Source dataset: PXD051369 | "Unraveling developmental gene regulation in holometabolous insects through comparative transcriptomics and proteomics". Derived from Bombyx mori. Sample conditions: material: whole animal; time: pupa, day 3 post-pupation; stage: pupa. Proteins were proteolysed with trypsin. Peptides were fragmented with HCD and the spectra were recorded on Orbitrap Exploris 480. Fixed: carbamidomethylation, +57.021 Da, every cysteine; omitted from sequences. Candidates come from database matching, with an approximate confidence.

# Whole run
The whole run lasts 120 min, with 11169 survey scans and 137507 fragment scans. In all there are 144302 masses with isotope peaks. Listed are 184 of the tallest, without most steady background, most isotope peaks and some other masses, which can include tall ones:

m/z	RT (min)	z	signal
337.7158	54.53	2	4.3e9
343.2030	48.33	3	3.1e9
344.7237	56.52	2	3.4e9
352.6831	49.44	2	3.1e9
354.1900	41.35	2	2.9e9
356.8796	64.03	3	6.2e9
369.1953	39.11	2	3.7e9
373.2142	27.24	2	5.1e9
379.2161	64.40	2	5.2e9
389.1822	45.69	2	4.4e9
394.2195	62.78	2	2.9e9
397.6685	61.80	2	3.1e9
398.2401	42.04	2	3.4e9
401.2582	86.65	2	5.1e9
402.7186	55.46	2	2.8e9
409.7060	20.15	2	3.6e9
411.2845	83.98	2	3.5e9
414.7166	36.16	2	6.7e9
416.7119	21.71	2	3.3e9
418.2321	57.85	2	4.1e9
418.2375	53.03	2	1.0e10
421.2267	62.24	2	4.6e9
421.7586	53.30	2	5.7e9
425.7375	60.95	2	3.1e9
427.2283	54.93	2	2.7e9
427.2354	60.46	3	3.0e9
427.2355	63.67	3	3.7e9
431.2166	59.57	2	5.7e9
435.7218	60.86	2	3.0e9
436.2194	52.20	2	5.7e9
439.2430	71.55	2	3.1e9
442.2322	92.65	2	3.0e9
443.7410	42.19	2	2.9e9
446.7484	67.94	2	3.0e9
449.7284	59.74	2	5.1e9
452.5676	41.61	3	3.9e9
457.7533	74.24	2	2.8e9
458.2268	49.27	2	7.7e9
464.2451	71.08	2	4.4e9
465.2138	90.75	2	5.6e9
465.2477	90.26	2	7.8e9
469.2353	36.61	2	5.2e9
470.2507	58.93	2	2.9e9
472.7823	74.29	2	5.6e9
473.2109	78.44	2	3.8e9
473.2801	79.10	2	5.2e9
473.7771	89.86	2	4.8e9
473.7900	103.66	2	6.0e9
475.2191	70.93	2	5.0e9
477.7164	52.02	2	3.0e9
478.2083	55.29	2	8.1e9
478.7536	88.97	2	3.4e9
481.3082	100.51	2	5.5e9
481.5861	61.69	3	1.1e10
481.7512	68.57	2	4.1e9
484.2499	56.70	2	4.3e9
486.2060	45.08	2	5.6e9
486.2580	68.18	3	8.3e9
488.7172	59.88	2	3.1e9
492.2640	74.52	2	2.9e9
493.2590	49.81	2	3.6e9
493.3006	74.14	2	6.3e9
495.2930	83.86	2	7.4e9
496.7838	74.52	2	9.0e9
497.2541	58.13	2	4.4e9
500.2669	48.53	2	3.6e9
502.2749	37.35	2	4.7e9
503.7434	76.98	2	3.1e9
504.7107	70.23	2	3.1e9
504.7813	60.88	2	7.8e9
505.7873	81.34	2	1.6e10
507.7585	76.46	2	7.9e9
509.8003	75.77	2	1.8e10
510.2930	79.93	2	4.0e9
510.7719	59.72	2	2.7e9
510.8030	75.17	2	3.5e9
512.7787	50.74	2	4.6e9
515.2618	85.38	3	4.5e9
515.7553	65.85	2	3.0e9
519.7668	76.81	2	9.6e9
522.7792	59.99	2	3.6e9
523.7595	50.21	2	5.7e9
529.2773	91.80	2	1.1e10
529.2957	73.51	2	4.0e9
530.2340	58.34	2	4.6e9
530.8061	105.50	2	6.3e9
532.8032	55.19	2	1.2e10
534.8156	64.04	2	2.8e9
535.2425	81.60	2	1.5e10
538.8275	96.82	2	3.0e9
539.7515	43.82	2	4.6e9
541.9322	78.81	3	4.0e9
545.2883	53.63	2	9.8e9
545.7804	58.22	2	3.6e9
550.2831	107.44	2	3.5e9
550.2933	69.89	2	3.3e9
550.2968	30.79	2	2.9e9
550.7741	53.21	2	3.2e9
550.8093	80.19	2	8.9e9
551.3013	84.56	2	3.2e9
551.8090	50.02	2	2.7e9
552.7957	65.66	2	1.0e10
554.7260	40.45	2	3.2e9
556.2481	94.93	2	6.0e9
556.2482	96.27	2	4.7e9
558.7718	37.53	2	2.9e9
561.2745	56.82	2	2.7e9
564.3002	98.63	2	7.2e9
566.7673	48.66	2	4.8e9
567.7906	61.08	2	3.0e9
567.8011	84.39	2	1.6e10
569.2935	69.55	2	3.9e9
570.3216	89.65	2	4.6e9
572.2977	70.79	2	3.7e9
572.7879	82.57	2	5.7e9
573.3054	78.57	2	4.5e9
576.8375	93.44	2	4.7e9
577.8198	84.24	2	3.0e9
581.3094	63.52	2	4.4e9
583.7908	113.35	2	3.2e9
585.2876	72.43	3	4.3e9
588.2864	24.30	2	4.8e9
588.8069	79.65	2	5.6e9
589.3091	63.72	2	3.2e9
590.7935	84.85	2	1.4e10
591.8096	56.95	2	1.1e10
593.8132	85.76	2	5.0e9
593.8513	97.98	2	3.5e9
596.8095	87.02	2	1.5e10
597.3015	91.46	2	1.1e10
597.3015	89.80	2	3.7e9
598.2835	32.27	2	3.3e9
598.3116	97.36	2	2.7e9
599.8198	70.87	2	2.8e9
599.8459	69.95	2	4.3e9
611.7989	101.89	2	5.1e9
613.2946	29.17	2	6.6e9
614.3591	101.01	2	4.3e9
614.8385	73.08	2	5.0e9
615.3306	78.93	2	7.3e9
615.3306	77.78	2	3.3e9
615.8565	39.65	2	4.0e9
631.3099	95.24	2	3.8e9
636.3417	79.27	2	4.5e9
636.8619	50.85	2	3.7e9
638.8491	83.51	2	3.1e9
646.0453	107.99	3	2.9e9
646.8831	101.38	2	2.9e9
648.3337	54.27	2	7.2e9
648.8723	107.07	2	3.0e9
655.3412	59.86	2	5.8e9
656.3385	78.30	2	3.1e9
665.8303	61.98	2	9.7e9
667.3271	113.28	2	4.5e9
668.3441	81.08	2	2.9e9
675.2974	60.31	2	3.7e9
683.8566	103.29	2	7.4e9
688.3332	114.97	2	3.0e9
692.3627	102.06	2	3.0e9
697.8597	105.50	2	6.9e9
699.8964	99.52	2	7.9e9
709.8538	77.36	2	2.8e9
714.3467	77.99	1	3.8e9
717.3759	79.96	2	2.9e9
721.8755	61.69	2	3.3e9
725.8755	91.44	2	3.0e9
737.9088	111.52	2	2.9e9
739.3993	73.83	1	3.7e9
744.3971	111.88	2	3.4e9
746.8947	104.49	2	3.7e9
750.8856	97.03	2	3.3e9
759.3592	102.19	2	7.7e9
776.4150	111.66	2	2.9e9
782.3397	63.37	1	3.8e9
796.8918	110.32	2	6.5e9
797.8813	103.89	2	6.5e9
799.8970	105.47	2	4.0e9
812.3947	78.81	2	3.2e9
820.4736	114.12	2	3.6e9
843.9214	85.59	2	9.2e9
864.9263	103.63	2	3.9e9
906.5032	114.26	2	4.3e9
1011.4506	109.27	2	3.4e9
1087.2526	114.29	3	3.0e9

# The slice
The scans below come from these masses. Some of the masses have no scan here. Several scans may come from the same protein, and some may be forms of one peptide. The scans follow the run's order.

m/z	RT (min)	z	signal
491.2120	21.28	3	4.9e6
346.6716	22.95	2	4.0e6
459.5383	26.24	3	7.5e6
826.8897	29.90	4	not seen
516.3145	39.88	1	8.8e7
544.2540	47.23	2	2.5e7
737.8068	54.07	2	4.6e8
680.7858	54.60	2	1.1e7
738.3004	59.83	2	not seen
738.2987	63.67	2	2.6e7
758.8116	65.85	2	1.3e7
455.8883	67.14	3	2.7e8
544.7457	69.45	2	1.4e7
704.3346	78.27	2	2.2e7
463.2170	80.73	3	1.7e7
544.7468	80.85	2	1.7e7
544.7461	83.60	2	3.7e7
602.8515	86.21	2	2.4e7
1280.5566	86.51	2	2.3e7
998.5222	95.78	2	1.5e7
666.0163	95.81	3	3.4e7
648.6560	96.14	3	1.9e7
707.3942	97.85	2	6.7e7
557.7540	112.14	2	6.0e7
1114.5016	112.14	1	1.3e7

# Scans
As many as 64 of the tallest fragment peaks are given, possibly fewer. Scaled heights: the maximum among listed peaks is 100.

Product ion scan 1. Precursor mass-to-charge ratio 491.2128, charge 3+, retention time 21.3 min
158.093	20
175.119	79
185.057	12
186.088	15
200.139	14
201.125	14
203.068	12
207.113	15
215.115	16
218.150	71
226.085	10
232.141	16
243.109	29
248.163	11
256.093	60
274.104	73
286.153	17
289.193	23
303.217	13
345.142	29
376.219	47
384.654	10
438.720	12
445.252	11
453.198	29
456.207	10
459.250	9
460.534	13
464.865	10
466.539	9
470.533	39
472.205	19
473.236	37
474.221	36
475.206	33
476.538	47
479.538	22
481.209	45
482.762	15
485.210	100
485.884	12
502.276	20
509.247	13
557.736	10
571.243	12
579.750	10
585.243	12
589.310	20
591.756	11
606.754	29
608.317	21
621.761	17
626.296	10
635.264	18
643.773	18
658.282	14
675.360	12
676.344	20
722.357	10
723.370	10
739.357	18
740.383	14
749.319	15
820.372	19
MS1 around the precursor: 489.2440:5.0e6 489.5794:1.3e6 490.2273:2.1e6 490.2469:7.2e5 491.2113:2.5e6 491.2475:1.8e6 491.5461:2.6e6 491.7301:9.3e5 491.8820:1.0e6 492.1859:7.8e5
Fragment ions: no ion series assigned
Shortlist: unidentified

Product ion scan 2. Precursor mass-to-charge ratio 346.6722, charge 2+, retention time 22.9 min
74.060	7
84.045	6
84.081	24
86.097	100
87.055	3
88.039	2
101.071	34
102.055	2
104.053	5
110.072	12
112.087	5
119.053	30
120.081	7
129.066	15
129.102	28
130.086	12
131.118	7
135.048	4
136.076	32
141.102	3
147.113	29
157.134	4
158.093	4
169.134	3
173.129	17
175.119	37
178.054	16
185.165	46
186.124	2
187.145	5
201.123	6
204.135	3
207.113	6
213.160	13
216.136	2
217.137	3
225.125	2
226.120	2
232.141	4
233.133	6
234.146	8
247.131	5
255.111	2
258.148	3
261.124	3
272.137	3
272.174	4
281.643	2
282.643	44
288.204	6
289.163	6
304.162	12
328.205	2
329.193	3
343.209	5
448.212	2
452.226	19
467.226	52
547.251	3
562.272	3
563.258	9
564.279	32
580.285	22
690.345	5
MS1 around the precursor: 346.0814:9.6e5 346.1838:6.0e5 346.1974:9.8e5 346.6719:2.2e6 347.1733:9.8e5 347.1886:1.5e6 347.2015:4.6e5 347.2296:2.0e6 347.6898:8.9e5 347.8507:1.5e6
Fragment ions: no ion series assigned
Shortlist: none found

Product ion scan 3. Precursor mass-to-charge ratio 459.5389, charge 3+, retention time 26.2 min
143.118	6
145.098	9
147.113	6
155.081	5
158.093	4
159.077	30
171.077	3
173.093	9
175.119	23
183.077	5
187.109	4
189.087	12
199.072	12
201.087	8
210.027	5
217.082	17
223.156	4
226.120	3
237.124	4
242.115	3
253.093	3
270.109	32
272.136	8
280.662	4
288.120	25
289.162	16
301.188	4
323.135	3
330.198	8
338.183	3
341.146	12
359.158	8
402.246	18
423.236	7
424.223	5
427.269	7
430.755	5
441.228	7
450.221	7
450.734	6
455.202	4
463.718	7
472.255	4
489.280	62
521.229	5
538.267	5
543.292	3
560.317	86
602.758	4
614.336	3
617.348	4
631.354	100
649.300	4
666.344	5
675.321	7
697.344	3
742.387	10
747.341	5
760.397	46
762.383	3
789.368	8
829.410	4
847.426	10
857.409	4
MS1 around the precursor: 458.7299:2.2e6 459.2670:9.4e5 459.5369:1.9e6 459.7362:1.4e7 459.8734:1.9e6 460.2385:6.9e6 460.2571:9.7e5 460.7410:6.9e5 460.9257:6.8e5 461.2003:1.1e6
Fragment ions: 175.119 y(1) +R; 423.236 y(3) +TF; 538.267 y(4) +D; 675.321 y(5) +H; 789.368 y(6) +N; 463.718 y(7)++ +H; 521.229 y(8)++ +D; 602.758 y(9)++ +Y; 173.093 b(2) +AT; 158.093 y(1)-NH3; 455.202 y(7)-NH3++; 155.081 b(2)-H2O; 145.098 a(2)
Shortlist:
  ATYDHNHDTFR (confidence 0.90)
From: ER lumen protein-retaining receptor (692878, Q2F604)

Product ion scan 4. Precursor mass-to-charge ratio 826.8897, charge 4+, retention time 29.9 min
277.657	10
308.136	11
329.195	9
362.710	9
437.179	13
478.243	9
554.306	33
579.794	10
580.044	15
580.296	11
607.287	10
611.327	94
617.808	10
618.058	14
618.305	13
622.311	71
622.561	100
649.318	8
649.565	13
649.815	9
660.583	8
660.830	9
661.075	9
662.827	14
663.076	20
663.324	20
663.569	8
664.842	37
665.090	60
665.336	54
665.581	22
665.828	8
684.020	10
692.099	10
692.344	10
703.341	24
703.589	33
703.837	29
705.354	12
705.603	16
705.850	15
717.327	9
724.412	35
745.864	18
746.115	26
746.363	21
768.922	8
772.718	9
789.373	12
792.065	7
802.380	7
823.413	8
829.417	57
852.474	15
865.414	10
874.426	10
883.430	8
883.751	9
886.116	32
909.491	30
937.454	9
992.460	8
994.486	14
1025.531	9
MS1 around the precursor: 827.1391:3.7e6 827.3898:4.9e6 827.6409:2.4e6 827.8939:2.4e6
Fragment ions: no ion series assigned
Shortlist: no reliable match

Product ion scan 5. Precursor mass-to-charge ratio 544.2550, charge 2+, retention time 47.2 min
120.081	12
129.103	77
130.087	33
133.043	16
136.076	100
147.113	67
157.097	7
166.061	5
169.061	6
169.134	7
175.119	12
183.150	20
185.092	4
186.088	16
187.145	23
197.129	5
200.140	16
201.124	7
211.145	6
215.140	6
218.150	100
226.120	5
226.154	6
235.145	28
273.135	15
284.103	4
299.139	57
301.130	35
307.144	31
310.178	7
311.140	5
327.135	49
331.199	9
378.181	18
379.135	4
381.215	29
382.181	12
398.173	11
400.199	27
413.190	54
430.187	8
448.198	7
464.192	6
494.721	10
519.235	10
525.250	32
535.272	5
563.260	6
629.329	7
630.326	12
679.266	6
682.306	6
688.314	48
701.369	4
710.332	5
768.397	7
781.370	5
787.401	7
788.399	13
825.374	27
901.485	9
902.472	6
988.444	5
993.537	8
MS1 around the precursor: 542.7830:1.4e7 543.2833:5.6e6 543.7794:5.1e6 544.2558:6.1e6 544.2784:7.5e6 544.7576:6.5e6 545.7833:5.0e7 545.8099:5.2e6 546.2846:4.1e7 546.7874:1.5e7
Fragment ions: no ion series assigned
Shortlist: no reliable match

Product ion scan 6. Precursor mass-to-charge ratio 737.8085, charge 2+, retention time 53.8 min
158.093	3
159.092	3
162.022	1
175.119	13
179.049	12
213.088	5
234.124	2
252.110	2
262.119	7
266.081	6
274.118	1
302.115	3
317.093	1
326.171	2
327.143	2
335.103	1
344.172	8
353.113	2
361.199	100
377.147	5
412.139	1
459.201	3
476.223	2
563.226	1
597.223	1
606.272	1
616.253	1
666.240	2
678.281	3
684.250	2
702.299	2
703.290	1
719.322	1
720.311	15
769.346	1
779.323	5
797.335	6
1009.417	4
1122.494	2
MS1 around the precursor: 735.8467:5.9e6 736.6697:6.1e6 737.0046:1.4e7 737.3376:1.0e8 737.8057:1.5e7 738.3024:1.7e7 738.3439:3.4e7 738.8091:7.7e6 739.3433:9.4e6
Fragment ions: 179.049 y(1) +C; 266.081 y(2) +S; 353.113 y(3) +S; 678.281 y(6) +PDI; 252.110 b(2) +NH; 412.139 b(3) +C; 597.223 b(5) +QG; 684.250 b(6) +S; 797.335 b(7) +L; 1009.417 b(9) +PD; 1122.494 b(10) +I; 335.103 y(3)-H2O; 666.240 b(6)-H2O; 779.323 b(7)-H2O; 769.346 a(7); 326.171 internal LPD
Shortlist:
  NHCQGSLPDISSC (confidence 0.99)
From: Lysozyme (P48816)

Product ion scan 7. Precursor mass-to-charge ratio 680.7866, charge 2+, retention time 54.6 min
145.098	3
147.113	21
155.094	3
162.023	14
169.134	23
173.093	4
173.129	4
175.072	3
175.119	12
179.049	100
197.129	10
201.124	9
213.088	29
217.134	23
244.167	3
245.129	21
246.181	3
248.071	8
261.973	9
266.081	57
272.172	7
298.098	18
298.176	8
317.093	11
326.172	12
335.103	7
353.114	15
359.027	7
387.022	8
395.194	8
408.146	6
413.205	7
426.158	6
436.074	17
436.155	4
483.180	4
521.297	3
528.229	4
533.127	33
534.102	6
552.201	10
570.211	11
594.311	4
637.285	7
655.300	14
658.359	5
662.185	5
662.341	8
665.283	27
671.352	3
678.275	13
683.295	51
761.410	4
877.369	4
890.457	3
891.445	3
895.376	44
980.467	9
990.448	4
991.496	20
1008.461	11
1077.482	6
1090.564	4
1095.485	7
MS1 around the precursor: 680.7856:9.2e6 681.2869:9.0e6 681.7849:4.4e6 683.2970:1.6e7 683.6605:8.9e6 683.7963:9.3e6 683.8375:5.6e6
Against scan 6, this peptide measures about 114.04 Da lighter. The peaks in common include scan 6's y(1), y(2), y(3) and y(6). Moved by the same mass: that scan's b(3) to 298.098 (b(2) here), b(5) to 483.180 (b(4) here), b(6) to 570.211 (b(5) here), b(7) to 683.295 (b(6) here), b(9) to 895.376 (b(8) here).
Fragment ions: 179.049 y(1) +C; 266.081 y(2) +S; 353.114 y(3) +S; 678.275 y(6) +PDI; 298.098 b(2) +HC; 426.158 b(3) +Q; 483.180 b(4) +G; 570.211 b(5) +S; 683.295 b(6) +L; 895.376 b(8) +PD; 1008.461 b(9) +I; 1095.485 b(10) +S; 248.071 y(2)-H2O; 335.103 y(3)-H2O; 408.146 b(3)-H2O; 552.201 b(5)-H2O; 665.283 b(6)-H2O; 877.369 b(8)-H2O; 990.448 b(9)-H2O; 1077.482 b(10)-H2O; 655.300 a(6); 980.467 a(9); 173.129 internal SL-CO; 175.072 internal SS; 201.124 internal SL; 213.088 internal PD; 298.176 internal SLP; 326.172 internal LPD; 413.205 internal SLPD
Shortlist:
  HCQGSLPDISSC (confidence 0.99)
From: Lysozyme (P48816)

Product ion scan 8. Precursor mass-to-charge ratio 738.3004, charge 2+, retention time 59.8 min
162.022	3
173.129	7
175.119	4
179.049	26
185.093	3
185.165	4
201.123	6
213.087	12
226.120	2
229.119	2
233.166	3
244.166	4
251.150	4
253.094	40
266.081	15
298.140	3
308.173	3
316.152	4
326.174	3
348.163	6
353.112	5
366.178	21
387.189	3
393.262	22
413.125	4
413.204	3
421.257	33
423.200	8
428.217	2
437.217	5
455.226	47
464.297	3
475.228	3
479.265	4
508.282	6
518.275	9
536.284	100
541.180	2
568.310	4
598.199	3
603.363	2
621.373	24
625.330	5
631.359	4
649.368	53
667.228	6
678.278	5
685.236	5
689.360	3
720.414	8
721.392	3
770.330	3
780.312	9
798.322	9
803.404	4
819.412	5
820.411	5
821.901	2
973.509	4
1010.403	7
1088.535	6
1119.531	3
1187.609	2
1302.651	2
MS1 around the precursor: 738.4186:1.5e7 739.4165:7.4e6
Against scan 6, this peptide measures about 0.98 Da heavier. Recurring here: that scan's y(1), y(2), y(3) and y(6). Moved by the same mass: scan 6's b(2) to 253.094, b(3) to 413.125, b(5) to 598.199, b(6) to 685.236, b(7) to 798.322.
Fragment ions: 179.049 y(1) +C; 266.081 y(2) +S; 353.112 y(3) +S; 678.278 y(6) +PDI; 253.094 b(2) +N(+0.98)H; 413.125 b(3) +C; 541.180 b(4) +Q; 598.199 b(5) +G; 685.236 b(6) +S; 798.322 b(7) +L; 1010.403 b(9) +PD; 667.228 b(6)-H2O; 780.312 b(7)-H2O; 770.330 a(7); 298.140 internal DIS-H2O; 316.152 internal DIS; 326.174 internal LPD; 413.204 internal SLPD
Shortlist:
  N(+0.98)HCQGSLPDISSC (confidence 0.98)
From: Lysozyme (P48816)

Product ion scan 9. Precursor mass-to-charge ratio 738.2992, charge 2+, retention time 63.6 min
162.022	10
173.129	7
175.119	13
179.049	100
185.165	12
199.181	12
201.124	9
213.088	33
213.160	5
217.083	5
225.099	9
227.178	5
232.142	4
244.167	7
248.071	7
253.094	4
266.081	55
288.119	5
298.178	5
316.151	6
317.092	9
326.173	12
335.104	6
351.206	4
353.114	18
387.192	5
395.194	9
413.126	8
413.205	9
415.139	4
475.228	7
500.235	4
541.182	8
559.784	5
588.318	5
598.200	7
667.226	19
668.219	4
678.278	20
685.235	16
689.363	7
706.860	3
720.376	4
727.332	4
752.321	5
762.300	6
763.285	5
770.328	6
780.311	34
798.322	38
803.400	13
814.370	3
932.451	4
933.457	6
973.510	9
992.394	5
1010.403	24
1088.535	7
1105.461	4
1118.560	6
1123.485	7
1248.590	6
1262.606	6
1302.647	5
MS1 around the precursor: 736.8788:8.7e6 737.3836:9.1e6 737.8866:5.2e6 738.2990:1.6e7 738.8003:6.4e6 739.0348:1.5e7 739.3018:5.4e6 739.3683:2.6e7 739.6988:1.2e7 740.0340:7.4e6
The same precursor as scan 8, but 4 min later. Recurring here: scan 8's b(5), b(6), b(7), b(9), y(1), y(2), y(3) and y(6).
Fragment ions: 179.049 y(1) +C; 266.081 y(2) +S; 353.114 y(3) +S; 678.278 y(6) +PDI; 253.094 b(2) +N(+0.98)H; 413.126 b(3) +C; 541.182 b(4) +Q; 598.200 b(5) +G; 685.235 b(6) +S; 798.322 b(7) +L; 1010.403 b(9) +PD; 1123.485 b(10) +I; 248.071 y(2)-H2O; 335.104 y(3)-H2O; 667.226 b(6)-H2O; 780.311 b(7)-H2O; 992.394 b(9)-H2O; 225.099 a(2); 770.328 a(7); 173.129 internal SL-CO; 201.124 internal SL; 213.088 internal PD; 298.178 internal SLP; 316.151 internal DIS; 326.173 internal LPD; 413.205 internal SLPD; 500.235 internal PDISS
Shortlist:
  N(+0.98)HCQGSLPDISSC (confidence 0.99)
From: Lysozyme (P48816)

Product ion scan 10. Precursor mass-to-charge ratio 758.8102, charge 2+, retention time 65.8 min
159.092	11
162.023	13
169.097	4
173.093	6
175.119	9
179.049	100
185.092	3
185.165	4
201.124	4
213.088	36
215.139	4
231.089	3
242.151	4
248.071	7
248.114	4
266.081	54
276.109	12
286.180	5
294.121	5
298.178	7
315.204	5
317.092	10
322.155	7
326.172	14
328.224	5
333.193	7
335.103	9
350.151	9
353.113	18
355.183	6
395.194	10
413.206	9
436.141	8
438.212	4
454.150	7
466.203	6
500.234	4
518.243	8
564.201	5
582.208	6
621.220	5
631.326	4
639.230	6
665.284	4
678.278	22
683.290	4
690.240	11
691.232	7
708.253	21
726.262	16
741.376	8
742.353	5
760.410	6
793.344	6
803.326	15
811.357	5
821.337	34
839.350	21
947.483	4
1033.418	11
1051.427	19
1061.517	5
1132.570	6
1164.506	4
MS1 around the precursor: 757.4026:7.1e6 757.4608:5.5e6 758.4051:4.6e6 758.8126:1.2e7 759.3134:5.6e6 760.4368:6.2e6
Against scan 6, the neutral mass is about 42.00 Da heavier. The peaks in common include that scan's y(1), y(2), y(3) and y(6). Moved by the same mass: that scan's b(2) to 294.121, b(3) to 454.150, b(5) to 639.230, b(6) to 726.262, b(7) to 839.350.
Fragment ions: 179.049 y(1) +C; 266.081 y(2) +S; 353.113 y(3) +S; 466.203 y(4) +I; 678.278 y(6) +PD; 294.121 b(2) +(+42.01)-NH; 454.150 b(3) +C; 582.208 b(4) +Q; 639.230 b(5) +G; 726.262 b(6) +S; 839.350 b(7) +L; 1051.427 b(9) +PD; 1164.506 b(10) +I; 248.071 y(2)-H2O; 335.103 y(3)-H2O; 276.109 b(2)-H2O; 436.141 b(3)-H2O; 564.201 b(4)-H2O; 621.220 b(5)-H2O; 708.253 b(6)-H2O; 821.337 b(7)-H2O; 1033.418 b(9)-H2O; 811.357 a(7); 185.092 internal PD-CO; 201.124 internal SL; 213.088 internal PD; 298.178 internal SLP; 326.172 internal LPD; 413.206 internal SLPD; 500.234 internal PDISS
Shortlist:
  (+42.01)-NHCQGSLPDISSC (confidence 0.90)
From: Lysozyme (P48816)

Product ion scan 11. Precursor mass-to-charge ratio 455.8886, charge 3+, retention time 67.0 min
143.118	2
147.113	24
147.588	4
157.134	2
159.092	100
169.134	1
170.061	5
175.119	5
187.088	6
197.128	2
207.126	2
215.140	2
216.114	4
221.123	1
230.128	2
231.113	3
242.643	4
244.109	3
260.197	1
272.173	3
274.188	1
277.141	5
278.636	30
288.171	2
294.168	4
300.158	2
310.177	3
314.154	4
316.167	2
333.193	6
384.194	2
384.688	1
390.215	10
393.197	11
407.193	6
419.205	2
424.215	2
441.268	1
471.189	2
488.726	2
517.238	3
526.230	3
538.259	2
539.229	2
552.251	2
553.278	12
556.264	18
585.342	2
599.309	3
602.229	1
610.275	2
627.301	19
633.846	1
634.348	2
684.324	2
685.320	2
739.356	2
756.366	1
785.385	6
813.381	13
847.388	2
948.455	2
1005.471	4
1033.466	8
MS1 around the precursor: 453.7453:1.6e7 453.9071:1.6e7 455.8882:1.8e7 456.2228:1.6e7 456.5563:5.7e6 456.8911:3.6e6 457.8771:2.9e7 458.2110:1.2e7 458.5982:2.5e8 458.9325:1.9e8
Fragment ions: 147.113 y(1) +K; 333.193 y(2) +W; 390.215 y(3) +G; 553.278 y(4) +Y; 277.141 y(4)++; 739.356 y(5) +W; 294.168 b(2) +HR; 147.588 b(2)++; 221.123 b(3)++ +F; 556.264 b(4) +D; 278.636 b(4)++; 627.301 b(5) +A; 314.154 b(5)++; 813.381 b(6) +W; 407.193 b(6)++; 488.726 b(7)++ +Y; 1033.466 b(8) +G; 517.238 b(8)++; 610.275 b(9)++ +W; 316.167 y(2)-NH3; 424.215 b(3)-NH3; 538.259 b(4)-H2O; 599.309 a(5); 785.385 a(6); 1005.471 a(8); 216.114 internal GW-CO; 244.109 internal GW; 419.205 internal RFD; 159.092 W immonium
Shortlist:
  HRFDAWYGWK (confidence 0.99)
From: Lysozyme (P48816)

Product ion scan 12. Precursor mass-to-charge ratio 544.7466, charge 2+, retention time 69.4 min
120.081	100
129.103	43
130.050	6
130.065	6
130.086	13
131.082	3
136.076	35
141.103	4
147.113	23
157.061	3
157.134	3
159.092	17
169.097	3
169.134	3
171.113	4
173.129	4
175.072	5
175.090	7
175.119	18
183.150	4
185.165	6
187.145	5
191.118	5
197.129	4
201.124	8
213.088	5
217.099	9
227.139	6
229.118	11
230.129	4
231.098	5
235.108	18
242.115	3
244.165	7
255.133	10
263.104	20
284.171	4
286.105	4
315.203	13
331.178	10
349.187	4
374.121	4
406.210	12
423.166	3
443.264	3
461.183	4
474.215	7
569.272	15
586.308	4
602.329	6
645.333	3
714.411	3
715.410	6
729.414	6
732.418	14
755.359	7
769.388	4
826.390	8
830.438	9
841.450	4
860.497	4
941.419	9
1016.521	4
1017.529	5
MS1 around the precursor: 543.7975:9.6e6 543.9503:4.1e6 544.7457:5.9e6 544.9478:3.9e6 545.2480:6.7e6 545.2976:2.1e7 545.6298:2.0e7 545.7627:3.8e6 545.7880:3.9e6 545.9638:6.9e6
Fragment ions: 147.113 y(1) +K; 349.187 y(2) +W(+15.99); 406.210 y(3) +G; 569.272 y(4) +Y; 755.359 y(5) +W; 826.390 y(6) +A; 941.419 y(7) +D; 263.104 b(2) +FD; 129.103 y(1)-H2O; 130.086 y(1)-NH3; 331.178 y(2)-H2O; 235.108 a(2); 423.166 internal YGW(+15.99); 120.081 F immonium; 136.076 Y immonium; 159.092 W immonium
Shortlist:
  FDAWYGW(+15.99)K (confidence 0.90)
From: Lysozyme (P48816)

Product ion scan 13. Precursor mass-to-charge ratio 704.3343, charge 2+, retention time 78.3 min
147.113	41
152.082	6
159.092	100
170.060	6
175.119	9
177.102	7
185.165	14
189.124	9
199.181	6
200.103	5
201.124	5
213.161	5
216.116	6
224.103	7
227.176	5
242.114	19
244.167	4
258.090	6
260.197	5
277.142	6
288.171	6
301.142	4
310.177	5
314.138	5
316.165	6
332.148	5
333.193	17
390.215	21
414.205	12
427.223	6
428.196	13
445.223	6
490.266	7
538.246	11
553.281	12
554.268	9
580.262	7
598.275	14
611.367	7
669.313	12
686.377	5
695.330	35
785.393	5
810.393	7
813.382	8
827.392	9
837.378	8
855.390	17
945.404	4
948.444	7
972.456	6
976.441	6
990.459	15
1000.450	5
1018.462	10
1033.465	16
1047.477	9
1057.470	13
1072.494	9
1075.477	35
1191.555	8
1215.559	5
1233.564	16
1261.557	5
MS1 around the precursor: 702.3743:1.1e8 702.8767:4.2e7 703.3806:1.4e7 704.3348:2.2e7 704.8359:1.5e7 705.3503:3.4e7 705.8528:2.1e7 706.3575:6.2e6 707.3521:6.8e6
Compared with scan 11, this peptide measures about 42.01 Da heavier. Recurring here: scan 11's y(1), y(2), y(3) and y(4). Shifted by that mass, divided by the ion's charge: scan 11's b(4) to 598.275, b(5) to 669.313, b(6) to 855.390, b(6)++ to 428.196, b(8) to 1075.477.
Fragment ions: 147.113 y(1) +K; 333.193 y(2) +W; 390.215 y(3) +G; 553.281 y(4) +Y; 810.393 y(6) +AW; 1072.494 y(8) +FD; 598.275 b(4); 669.313 b(5) +A; 855.390 b(6) +W; 428.196 b(6)++; 1018.462 b(7) +Y; 1075.477 b(8) +G; 538.246 b(8)++; 1261.557 b(9) +W; 316.165 y(2)-NH3; 580.262 b(4)-H2O; 837.378 b(6)-H2O; 1000.450 b(7)-H2O; 1057.470 b(8)-H2O; 152.082 a(1); 827.392 a(6); 990.459 a(7); 1047.477 a(8); 1233.564 a(9); 695.330 parent-H2O++; 159.092 W immonium
Shortlist:
  (+42.01)-HRFDAWYGWK (confidence 0.85)
  none of these (confidence 0.15)
From: Lysozyme (P48816)

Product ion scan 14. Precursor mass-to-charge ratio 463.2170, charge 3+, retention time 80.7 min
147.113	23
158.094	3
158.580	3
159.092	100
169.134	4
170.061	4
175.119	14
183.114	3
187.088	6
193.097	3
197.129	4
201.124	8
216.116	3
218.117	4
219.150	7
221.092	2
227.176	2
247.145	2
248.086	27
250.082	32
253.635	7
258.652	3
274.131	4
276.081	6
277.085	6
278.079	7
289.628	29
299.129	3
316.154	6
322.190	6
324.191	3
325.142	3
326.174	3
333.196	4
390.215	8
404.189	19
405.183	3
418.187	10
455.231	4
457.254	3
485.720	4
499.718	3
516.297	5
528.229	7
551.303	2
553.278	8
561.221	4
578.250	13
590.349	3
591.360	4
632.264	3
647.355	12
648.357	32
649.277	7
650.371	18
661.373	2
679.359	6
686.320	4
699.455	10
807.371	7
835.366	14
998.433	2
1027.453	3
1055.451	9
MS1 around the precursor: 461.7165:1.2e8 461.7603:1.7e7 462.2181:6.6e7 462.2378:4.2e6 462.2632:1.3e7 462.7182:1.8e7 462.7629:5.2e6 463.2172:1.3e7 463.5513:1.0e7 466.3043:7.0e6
Fragment ions: no ion series assigned
Shortlist: not identified

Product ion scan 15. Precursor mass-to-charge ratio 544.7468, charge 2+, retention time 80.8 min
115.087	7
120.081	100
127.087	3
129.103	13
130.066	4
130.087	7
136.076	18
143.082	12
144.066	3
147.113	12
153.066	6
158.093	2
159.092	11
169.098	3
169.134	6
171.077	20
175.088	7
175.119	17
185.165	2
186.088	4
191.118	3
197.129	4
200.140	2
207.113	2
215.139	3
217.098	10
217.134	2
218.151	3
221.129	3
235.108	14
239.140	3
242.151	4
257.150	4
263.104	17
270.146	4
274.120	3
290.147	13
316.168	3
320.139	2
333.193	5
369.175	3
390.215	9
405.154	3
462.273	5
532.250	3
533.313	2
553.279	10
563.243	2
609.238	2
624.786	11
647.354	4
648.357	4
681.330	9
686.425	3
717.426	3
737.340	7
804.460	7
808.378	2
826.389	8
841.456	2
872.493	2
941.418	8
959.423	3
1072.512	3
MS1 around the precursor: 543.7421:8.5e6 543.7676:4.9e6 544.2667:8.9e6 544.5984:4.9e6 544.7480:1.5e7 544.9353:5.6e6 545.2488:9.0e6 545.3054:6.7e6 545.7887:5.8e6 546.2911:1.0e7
Same precursor as scan 12, but 11 min later. A modification may sit on another residue here, which would move the fragments between the two sites. Recurring here: that scan's b(2), y(1), y(6) and y(7).
Fragment ions: 147.113 y(1) +K; 333.193 y(2) +W; 390.215 y(3) +G; 553.279 y(4) +Y; 826.389 y(6) +AW(+15.99); 941.418 y(7) +D; 263.104 b(2) +FD; 129.103 y(1)-H2O; 130.087 y(1)-NH3; 316.168 y(2)-NH3; 235.108 a(2); 274.120 internal AW(+15.99); 120.081 F immonium; 136.076 Y immonium; 159.092 W immonium
Shortlist:
  FDAW(+15.99)YGWK (confidence 0.75)
  none of these (confidence 0.25)
From: Lysozyme (P48816), if the peptide is right

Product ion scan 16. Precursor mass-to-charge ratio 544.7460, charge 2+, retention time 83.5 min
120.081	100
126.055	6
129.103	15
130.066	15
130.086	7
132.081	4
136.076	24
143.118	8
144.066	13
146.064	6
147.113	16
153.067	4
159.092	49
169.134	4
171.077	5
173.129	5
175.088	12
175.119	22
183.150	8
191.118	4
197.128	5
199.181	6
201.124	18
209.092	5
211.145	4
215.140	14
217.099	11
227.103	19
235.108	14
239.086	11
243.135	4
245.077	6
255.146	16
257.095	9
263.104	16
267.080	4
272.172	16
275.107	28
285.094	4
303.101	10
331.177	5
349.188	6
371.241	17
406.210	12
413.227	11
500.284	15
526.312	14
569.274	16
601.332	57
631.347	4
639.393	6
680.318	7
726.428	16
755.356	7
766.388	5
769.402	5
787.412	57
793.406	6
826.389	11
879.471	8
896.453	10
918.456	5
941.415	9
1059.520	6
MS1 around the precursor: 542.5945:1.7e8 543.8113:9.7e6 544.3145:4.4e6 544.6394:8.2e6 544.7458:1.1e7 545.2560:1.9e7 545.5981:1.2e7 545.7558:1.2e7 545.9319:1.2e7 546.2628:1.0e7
The same precursor as scan 12, but 14 min later. Shared peaks include scan 12's b(2), y(1), y(2), y(3), y(4), y(5), y(6) and y(7).
Fragment ions: 147.113 y(1) +K; 349.188 y(2) +W(+15.99); 406.210 y(3) +G; 569.274 y(4) +Y; 755.356 y(5) +W; 826.389 y(6) +A; 941.415 y(7) +D; 263.104 b(2) +FD; 129.103 y(1)-H2O; 130.086 y(1)-NH3; 331.177 y(2)-H2O; 235.108 a(2); 120.081 F immonium; 136.076 Y immonium; 159.092 W immonium
Shortlist:
  FDAWYGW(+15.99)K (confidence 0.75)
  none of these (confidence 0.25)
From: Lysozyme (P48816), if the peptide is right

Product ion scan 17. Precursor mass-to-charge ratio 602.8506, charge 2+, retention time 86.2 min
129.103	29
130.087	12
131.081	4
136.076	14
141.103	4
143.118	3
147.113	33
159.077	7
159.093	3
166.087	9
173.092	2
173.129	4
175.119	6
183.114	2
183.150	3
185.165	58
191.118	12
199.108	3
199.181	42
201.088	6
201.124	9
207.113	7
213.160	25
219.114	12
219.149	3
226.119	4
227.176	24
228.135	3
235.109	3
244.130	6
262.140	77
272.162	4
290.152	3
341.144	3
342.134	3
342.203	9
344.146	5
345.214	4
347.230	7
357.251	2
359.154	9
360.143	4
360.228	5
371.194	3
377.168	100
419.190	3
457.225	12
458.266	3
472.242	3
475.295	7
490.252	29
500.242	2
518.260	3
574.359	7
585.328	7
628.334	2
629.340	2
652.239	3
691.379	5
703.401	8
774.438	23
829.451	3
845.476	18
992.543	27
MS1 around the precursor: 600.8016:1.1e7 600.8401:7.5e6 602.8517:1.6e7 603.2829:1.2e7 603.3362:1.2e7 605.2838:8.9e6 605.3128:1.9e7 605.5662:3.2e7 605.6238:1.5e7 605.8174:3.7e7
Fragment ions: 147.113 y(1) +K; 347.230 y(3) +SL; 574.359 y(5) +VQ; 703.401 y(6) +E; 774.438 y(7) +A; 845.476 y(8) +A; 992.543 y(9) +F; 213.160 b(2) +LV; 360.228 b(3) +F; 129.103 y(1)-H2O; 130.087 y(1)-NH3; 458.266 y(4)-NH3; 185.165 a(2); 290.152 internal FAA; 371.194 internal AAEV
Shortlist:
  LVFAAEVQSLK (confidence 0.75)
  none of these (confidence 0.25)

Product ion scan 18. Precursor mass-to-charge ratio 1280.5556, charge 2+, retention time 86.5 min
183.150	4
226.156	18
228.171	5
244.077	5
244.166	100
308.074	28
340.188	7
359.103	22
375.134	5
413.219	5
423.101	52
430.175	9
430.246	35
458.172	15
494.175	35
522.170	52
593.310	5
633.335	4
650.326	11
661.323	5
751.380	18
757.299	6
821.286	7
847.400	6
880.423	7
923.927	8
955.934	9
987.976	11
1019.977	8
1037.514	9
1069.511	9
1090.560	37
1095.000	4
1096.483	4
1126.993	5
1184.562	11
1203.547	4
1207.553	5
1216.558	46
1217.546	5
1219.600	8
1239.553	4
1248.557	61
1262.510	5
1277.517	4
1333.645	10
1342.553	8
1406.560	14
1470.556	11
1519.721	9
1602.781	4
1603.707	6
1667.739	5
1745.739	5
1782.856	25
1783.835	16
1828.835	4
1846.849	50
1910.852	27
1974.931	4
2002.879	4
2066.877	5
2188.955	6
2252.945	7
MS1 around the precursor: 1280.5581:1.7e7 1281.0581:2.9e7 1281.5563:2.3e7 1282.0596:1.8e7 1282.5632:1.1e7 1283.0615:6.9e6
Fragment ions: no ion series assigned
Shortlist: not identified

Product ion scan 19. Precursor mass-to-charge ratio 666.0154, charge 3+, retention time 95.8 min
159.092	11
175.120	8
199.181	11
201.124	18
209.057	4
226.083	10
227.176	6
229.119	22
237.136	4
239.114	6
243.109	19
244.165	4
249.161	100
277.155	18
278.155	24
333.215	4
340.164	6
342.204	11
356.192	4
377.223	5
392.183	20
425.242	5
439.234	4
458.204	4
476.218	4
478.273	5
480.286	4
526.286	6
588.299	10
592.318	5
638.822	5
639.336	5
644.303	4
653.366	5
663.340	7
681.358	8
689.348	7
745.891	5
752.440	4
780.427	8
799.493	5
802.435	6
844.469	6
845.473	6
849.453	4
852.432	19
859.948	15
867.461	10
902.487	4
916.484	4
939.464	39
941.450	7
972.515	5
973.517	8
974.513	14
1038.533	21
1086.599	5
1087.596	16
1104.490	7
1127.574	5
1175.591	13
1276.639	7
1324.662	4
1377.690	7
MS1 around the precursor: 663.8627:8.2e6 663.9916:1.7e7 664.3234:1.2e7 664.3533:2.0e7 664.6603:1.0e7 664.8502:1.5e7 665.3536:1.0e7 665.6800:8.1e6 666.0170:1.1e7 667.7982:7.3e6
Fragment ions: 278.155 y(2) +MK; 377.223 y(3) +V; 478.273 y(4) +T; 592.318 y(5) +N; 852.432 y(7) +PY; 939.464 y(8) +S; 1038.533 y(9) +V; 1175.591 y(10) +H; 588.299 y(10)++; 1276.639 y(11) +T; 638.822 y(11)++; 1377.690 y(12) +T; 689.348 y(12)++; 745.891 y(13)++ +L; 802.435 y(14)++ +L; 859.948 y(15)++ +D; 916.484 y(16)++ +L; 277.155 b(2) +YL; 392.183 b(3) +D; 249.161 a(2); 199.181 internal LL-CO; 201.124 internal TV; 227.176 internal LL; 229.119 internal LD; 237.136 internal HV; 239.114 internal TH; 340.164 internal TTH; 342.204 internal LDL; 439.234 internal TTHV; 476.218 internal PYNT
Shortlist:
  YLDLLTTHVSPYNTVMK isolated at M+1 (confidence 0.99)
From: ER lumen protein-retaining receptor (692878, Q2F604)

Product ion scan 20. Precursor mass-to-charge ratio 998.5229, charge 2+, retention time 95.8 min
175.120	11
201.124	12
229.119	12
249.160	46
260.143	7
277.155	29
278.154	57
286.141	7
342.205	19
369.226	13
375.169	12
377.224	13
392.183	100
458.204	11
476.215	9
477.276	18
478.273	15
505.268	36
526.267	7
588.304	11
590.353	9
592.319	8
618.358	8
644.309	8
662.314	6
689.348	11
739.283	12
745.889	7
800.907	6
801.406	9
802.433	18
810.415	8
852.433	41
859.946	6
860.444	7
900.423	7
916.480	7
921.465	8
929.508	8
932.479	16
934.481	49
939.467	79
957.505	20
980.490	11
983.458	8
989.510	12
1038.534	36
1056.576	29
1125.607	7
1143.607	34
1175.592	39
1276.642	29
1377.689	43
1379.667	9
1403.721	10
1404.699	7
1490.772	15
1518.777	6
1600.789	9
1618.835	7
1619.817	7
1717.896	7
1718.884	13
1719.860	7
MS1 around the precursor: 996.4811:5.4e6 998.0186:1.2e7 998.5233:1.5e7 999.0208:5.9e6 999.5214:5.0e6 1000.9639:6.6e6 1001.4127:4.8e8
Fragment ions: 278.154 y(2) +MK; 377.224 y(3) +V; 478.273 y(4) +T; 592.319 y(5) +N; 852.433 y(7) +PY; 939.467 y(8) +S; 1038.534 y(9) +V; 1175.592 y(10) +H; 588.304 y(10)++; 1276.642 y(11) +T; 1377.689 y(12) +T; 689.348 y(12)++; 1490.772 y(13) +L; 745.889 y(13)++; 802.433 y(14)++ +L; 1718.884 y(15) +D; 859.946 y(15)++; 916.480 y(16)++ +L; 277.155 b(2) +YL; 392.183 b(3) +D; 505.268 b(4) +L; 618.358 b(5) +L; 957.505 b(8) +TTH; 1056.576 b(9) +V; 1143.607 b(10) +S; 1403.721 b(12) +PY; 1717.896 b(15) +NTV; 260.143 y(2)-H2O; 1125.607 b(10)-H2O; 800.907 b(14)-H2O++; 801.406 b(14)-NH3++; 249.160 a(2); 477.276 a(4); 590.353 a(5); 929.508 a(8); 989.510 parent-NH3++; 201.124 internal TV; 229.119 internal LD; 342.205 internal LDL; 375.169 internal PYN; 476.215 internal PYNT; 860.444 y(15)++ isotope
Shortlist:
  YLDLLTTHVSPYNTVMK isolated at M+1 (confidence 0.99)
From: ER lumen protein-retaining receptor (692878, Q2F604)

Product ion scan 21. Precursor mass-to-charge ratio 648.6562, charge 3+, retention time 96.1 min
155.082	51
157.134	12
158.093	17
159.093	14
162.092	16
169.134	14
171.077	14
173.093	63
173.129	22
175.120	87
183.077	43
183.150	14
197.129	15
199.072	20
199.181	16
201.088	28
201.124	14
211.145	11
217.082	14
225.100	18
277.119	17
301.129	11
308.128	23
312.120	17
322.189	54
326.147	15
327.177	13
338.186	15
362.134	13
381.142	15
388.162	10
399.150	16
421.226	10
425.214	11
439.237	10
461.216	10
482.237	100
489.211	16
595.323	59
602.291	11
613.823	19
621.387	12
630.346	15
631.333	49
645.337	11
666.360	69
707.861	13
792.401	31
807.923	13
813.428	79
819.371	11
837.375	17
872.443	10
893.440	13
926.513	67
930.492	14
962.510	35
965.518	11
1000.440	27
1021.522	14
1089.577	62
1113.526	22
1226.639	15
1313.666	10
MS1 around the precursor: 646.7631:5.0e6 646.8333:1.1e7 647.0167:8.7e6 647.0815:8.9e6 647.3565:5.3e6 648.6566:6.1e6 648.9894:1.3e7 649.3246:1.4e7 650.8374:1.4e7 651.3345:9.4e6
Fragment ions: 175.120 y(1) +R; 338.186 y(2) +Y; 425.214 y(3) +S; 482.237 y(4) +G; 595.323 y(5) +L; 666.360 y(6) +A; 813.428 y(7) +F; 926.513 y(8) +L; 1089.577 y(9) +Y; 1226.639 y(10) +H; 613.823 y(10)++; 1313.666 y(11) +S; 707.861 y(12)++ +T; 807.923 y(14)++ +SI; 872.443 y(15)++ +E; 201.088 b(2) +EA; 158.093 y(1)-NH3; 183.077 b(2)-H2O; 312.120 b(3)-H2O; 399.150 b(4)-H2O; 837.375 b(8)-H2O; 1000.440 b(9)-H2O; 1113.526 b(10)-H2O; 173.093 a(2); 173.129 internal SI-CO; 199.072 internal ES-H2O; 201.124 internal SI; 217.082 internal ES; 225.100 internal SH; 301.129 internal HY; 308.128 internal GSY; 326.147 internal TSH; 388.162 internal SHY; 489.211 internal TSHY
Shortlist:
  EAESITSHYLFALGSYR (confidence 0.99)
From: ER lumen protein-retaining receptor (692878, Q2F604)

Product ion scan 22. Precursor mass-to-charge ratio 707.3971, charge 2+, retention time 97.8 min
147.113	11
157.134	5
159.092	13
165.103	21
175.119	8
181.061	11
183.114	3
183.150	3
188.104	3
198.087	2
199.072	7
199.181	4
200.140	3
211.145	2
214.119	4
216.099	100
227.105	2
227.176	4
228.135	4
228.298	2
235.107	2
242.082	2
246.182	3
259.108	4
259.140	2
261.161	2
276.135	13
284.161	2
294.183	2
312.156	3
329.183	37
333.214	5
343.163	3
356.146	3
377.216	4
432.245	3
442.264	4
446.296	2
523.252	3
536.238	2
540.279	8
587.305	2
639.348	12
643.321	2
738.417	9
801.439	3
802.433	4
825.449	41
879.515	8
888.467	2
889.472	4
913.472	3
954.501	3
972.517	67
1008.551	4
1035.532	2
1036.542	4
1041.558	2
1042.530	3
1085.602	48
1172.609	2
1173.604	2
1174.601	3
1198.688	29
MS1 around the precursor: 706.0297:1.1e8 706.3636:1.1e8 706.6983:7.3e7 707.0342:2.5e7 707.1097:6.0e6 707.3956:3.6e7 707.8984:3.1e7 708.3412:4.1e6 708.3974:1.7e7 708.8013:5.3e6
Fragment ions: 175.119 y(1) +R; 377.216 y(3) +TT; 540.279 y(4) +Y; 639.348 y(5) +V; 738.417 y(6) +V; 825.449 y(7) +S; 972.517 y(8) +F; 1085.602 y(9) +L; 1198.688 y(10) +I; 216.099 b(2) +SQ; 329.183 b(3) +I; 442.264 b(4) +L; 259.140 y(2)-NH3; 523.252 y(4)-NH3; 954.501 y(8)-H2O; 198.087 b(2)-H2O; 199.072 b(2)-NH3; 312.156 b(3)-NH3; 188.104 a(2); 199.181 internal IL-CO; 227.176 internal IL; 235.107 internal FS; 261.161 internal LF
Shortlist:
  SQILFSVVYTTR (confidence 0.90)
From: ER lumen protein-retaining receptor (692878, Q2F604)
Likely co-fragmented peptide: FQVNLDVQHFSPEEISVK/3 at m/z 706.03, with 147.113 y(1); 246.182 y(2); 276.135 b(2); 333.214 y(3); 446.296 y(4); 801.439 y(7); 888.467 y(8); 1035.532 y(9)

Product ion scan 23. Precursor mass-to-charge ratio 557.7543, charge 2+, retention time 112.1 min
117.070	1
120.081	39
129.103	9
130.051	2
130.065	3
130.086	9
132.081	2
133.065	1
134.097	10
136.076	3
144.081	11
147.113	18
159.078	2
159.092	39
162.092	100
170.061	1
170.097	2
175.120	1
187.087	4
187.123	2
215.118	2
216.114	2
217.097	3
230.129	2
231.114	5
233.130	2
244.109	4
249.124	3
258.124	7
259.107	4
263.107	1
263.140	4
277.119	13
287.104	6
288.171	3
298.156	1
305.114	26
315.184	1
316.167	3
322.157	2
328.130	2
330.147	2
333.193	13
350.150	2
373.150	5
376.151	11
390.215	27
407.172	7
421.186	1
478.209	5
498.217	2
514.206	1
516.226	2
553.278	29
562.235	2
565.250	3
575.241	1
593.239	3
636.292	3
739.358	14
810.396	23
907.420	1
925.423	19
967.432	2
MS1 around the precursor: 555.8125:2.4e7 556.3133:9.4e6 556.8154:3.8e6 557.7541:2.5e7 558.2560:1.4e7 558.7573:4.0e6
Relative to scan 13, the neutral mass is about 293.16 Da lighter. Shared peaks include that scan's y(1), y(2), y(3), y(4) and y(6). Moved by the same mass: scan 13's b(4) to 305.114 (b(2) here), b(5) to 376.151 (b(3) here), b(6) to 562.235 (b(4) here).
Fragment ions: 147.113 y(1) +K; 333.193 y(2) +W; 390.215 y(3) +G; 553.278 y(4) +Y; 739.358 y(5) +W; 810.396 y(6) +A; 925.423 y(7) +D; 305.114 b(2) +(+42.01)-FD; 376.151 b(3) +A; 562.235 b(4) +W; 129.103 y(1)-H2O; 130.086 y(1)-NH3; 315.184 y(2)-H2O; 316.167 y(2)-NH3; 907.420 y(7)-H2O; 287.104 b(2)-H2O; 162.092 a(1); 277.119 a(2); 216.114 internal GW-CO; 230.129 internal AW-CO; 244.109 internal GW; 258.124 internal AW; 322.157 internal WY-CO; 350.150 internal WY; 373.150 internal DAW; 407.172 internal WYG; 421.186 internal AWY; 478.209 internal AWYG; 120.081 F immonium; 136.076 Y immonium; 159.092 W immonium
Shortlist:
  (+42.01)-FDAWYGWK (confidence 0.85)
  none of these (confidence 0.15)
From: Lysozyme (P48816)

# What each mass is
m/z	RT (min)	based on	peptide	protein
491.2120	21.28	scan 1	unknown	-
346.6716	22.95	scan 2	unknown	-
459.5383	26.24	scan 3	ATYDHNHDTFR	ER lumen protein-retaining receptor (Q2F604)
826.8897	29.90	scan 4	unknown	-
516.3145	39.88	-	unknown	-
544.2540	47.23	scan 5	unknown	-
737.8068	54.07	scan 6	NHCQGSLPDISSC	Lysozyme (P48816)
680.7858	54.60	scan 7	HCQGSLPDISSC	Lysozyme (P48816)
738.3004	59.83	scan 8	N(+0.98)HCQGSLPDISSC	Lysozyme (P48816)
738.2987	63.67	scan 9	N(+0.98)HCQGSLPDISSC	Lysozyme (P48816)
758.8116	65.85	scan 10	(+42.01)-NHCQGSLPDISSC	Lysozyme (P48816)
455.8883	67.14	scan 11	HRFDAWYGWK	Lysozyme (P48816)
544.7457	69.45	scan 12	FDAWYGW(+15.99)K	Lysozyme (P48816)
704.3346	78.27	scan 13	(+42.01)-HRFDAWYGWK	Lysozyme (P48816)
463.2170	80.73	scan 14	unknown	-
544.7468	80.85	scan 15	FDAW(+15.99)YGWK (uncertain)	Lysozyme (P48816), if the peptide is right
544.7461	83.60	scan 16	FDAWYGW(+15.99)K (uncertain)	Lysozyme (P48816), if the peptide is right
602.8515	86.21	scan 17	LVFAAEVQSLK (uncertain)	-
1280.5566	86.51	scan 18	unknown	-
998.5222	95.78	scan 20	YLDLLTTHVSPYNTVMK isolated at M+1	ER lumen protein-retaining receptor (Q2F604)
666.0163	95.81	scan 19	YLDLLTTHVSPYNTVMK isolated at M+1	ER lumen protein-retaining receptor (Q2F604)
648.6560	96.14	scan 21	EAESITSHYLFALGSYR	ER lumen protein-retaining receptor (Q2F604)
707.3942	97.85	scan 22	SQILFSVVYTTR	ER lumen protein-retaining receptor (Q2F604)
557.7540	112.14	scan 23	(+42.01)-FDAWYGWK	Lysozyme (P48816)
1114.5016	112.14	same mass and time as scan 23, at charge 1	(+42.01)-FDAWYGWK	Lysozyme (P48816)

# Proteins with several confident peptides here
- Scans 3, 19, 20, 21 and 22: 4 peptides of ER lumen protein-retaining receptor (692878, Q2F604). These scans cover residues 36-64, 84-94 and 143-159 of its 212 residues.
- Scans 6, 7, 8, 9, 10, 11, 12, 13 and 23: 4 peptides of Lysozyme (P48816). These scans cover residues 115-137 of its 137 residues. Scans 15 and 16 may belong here too.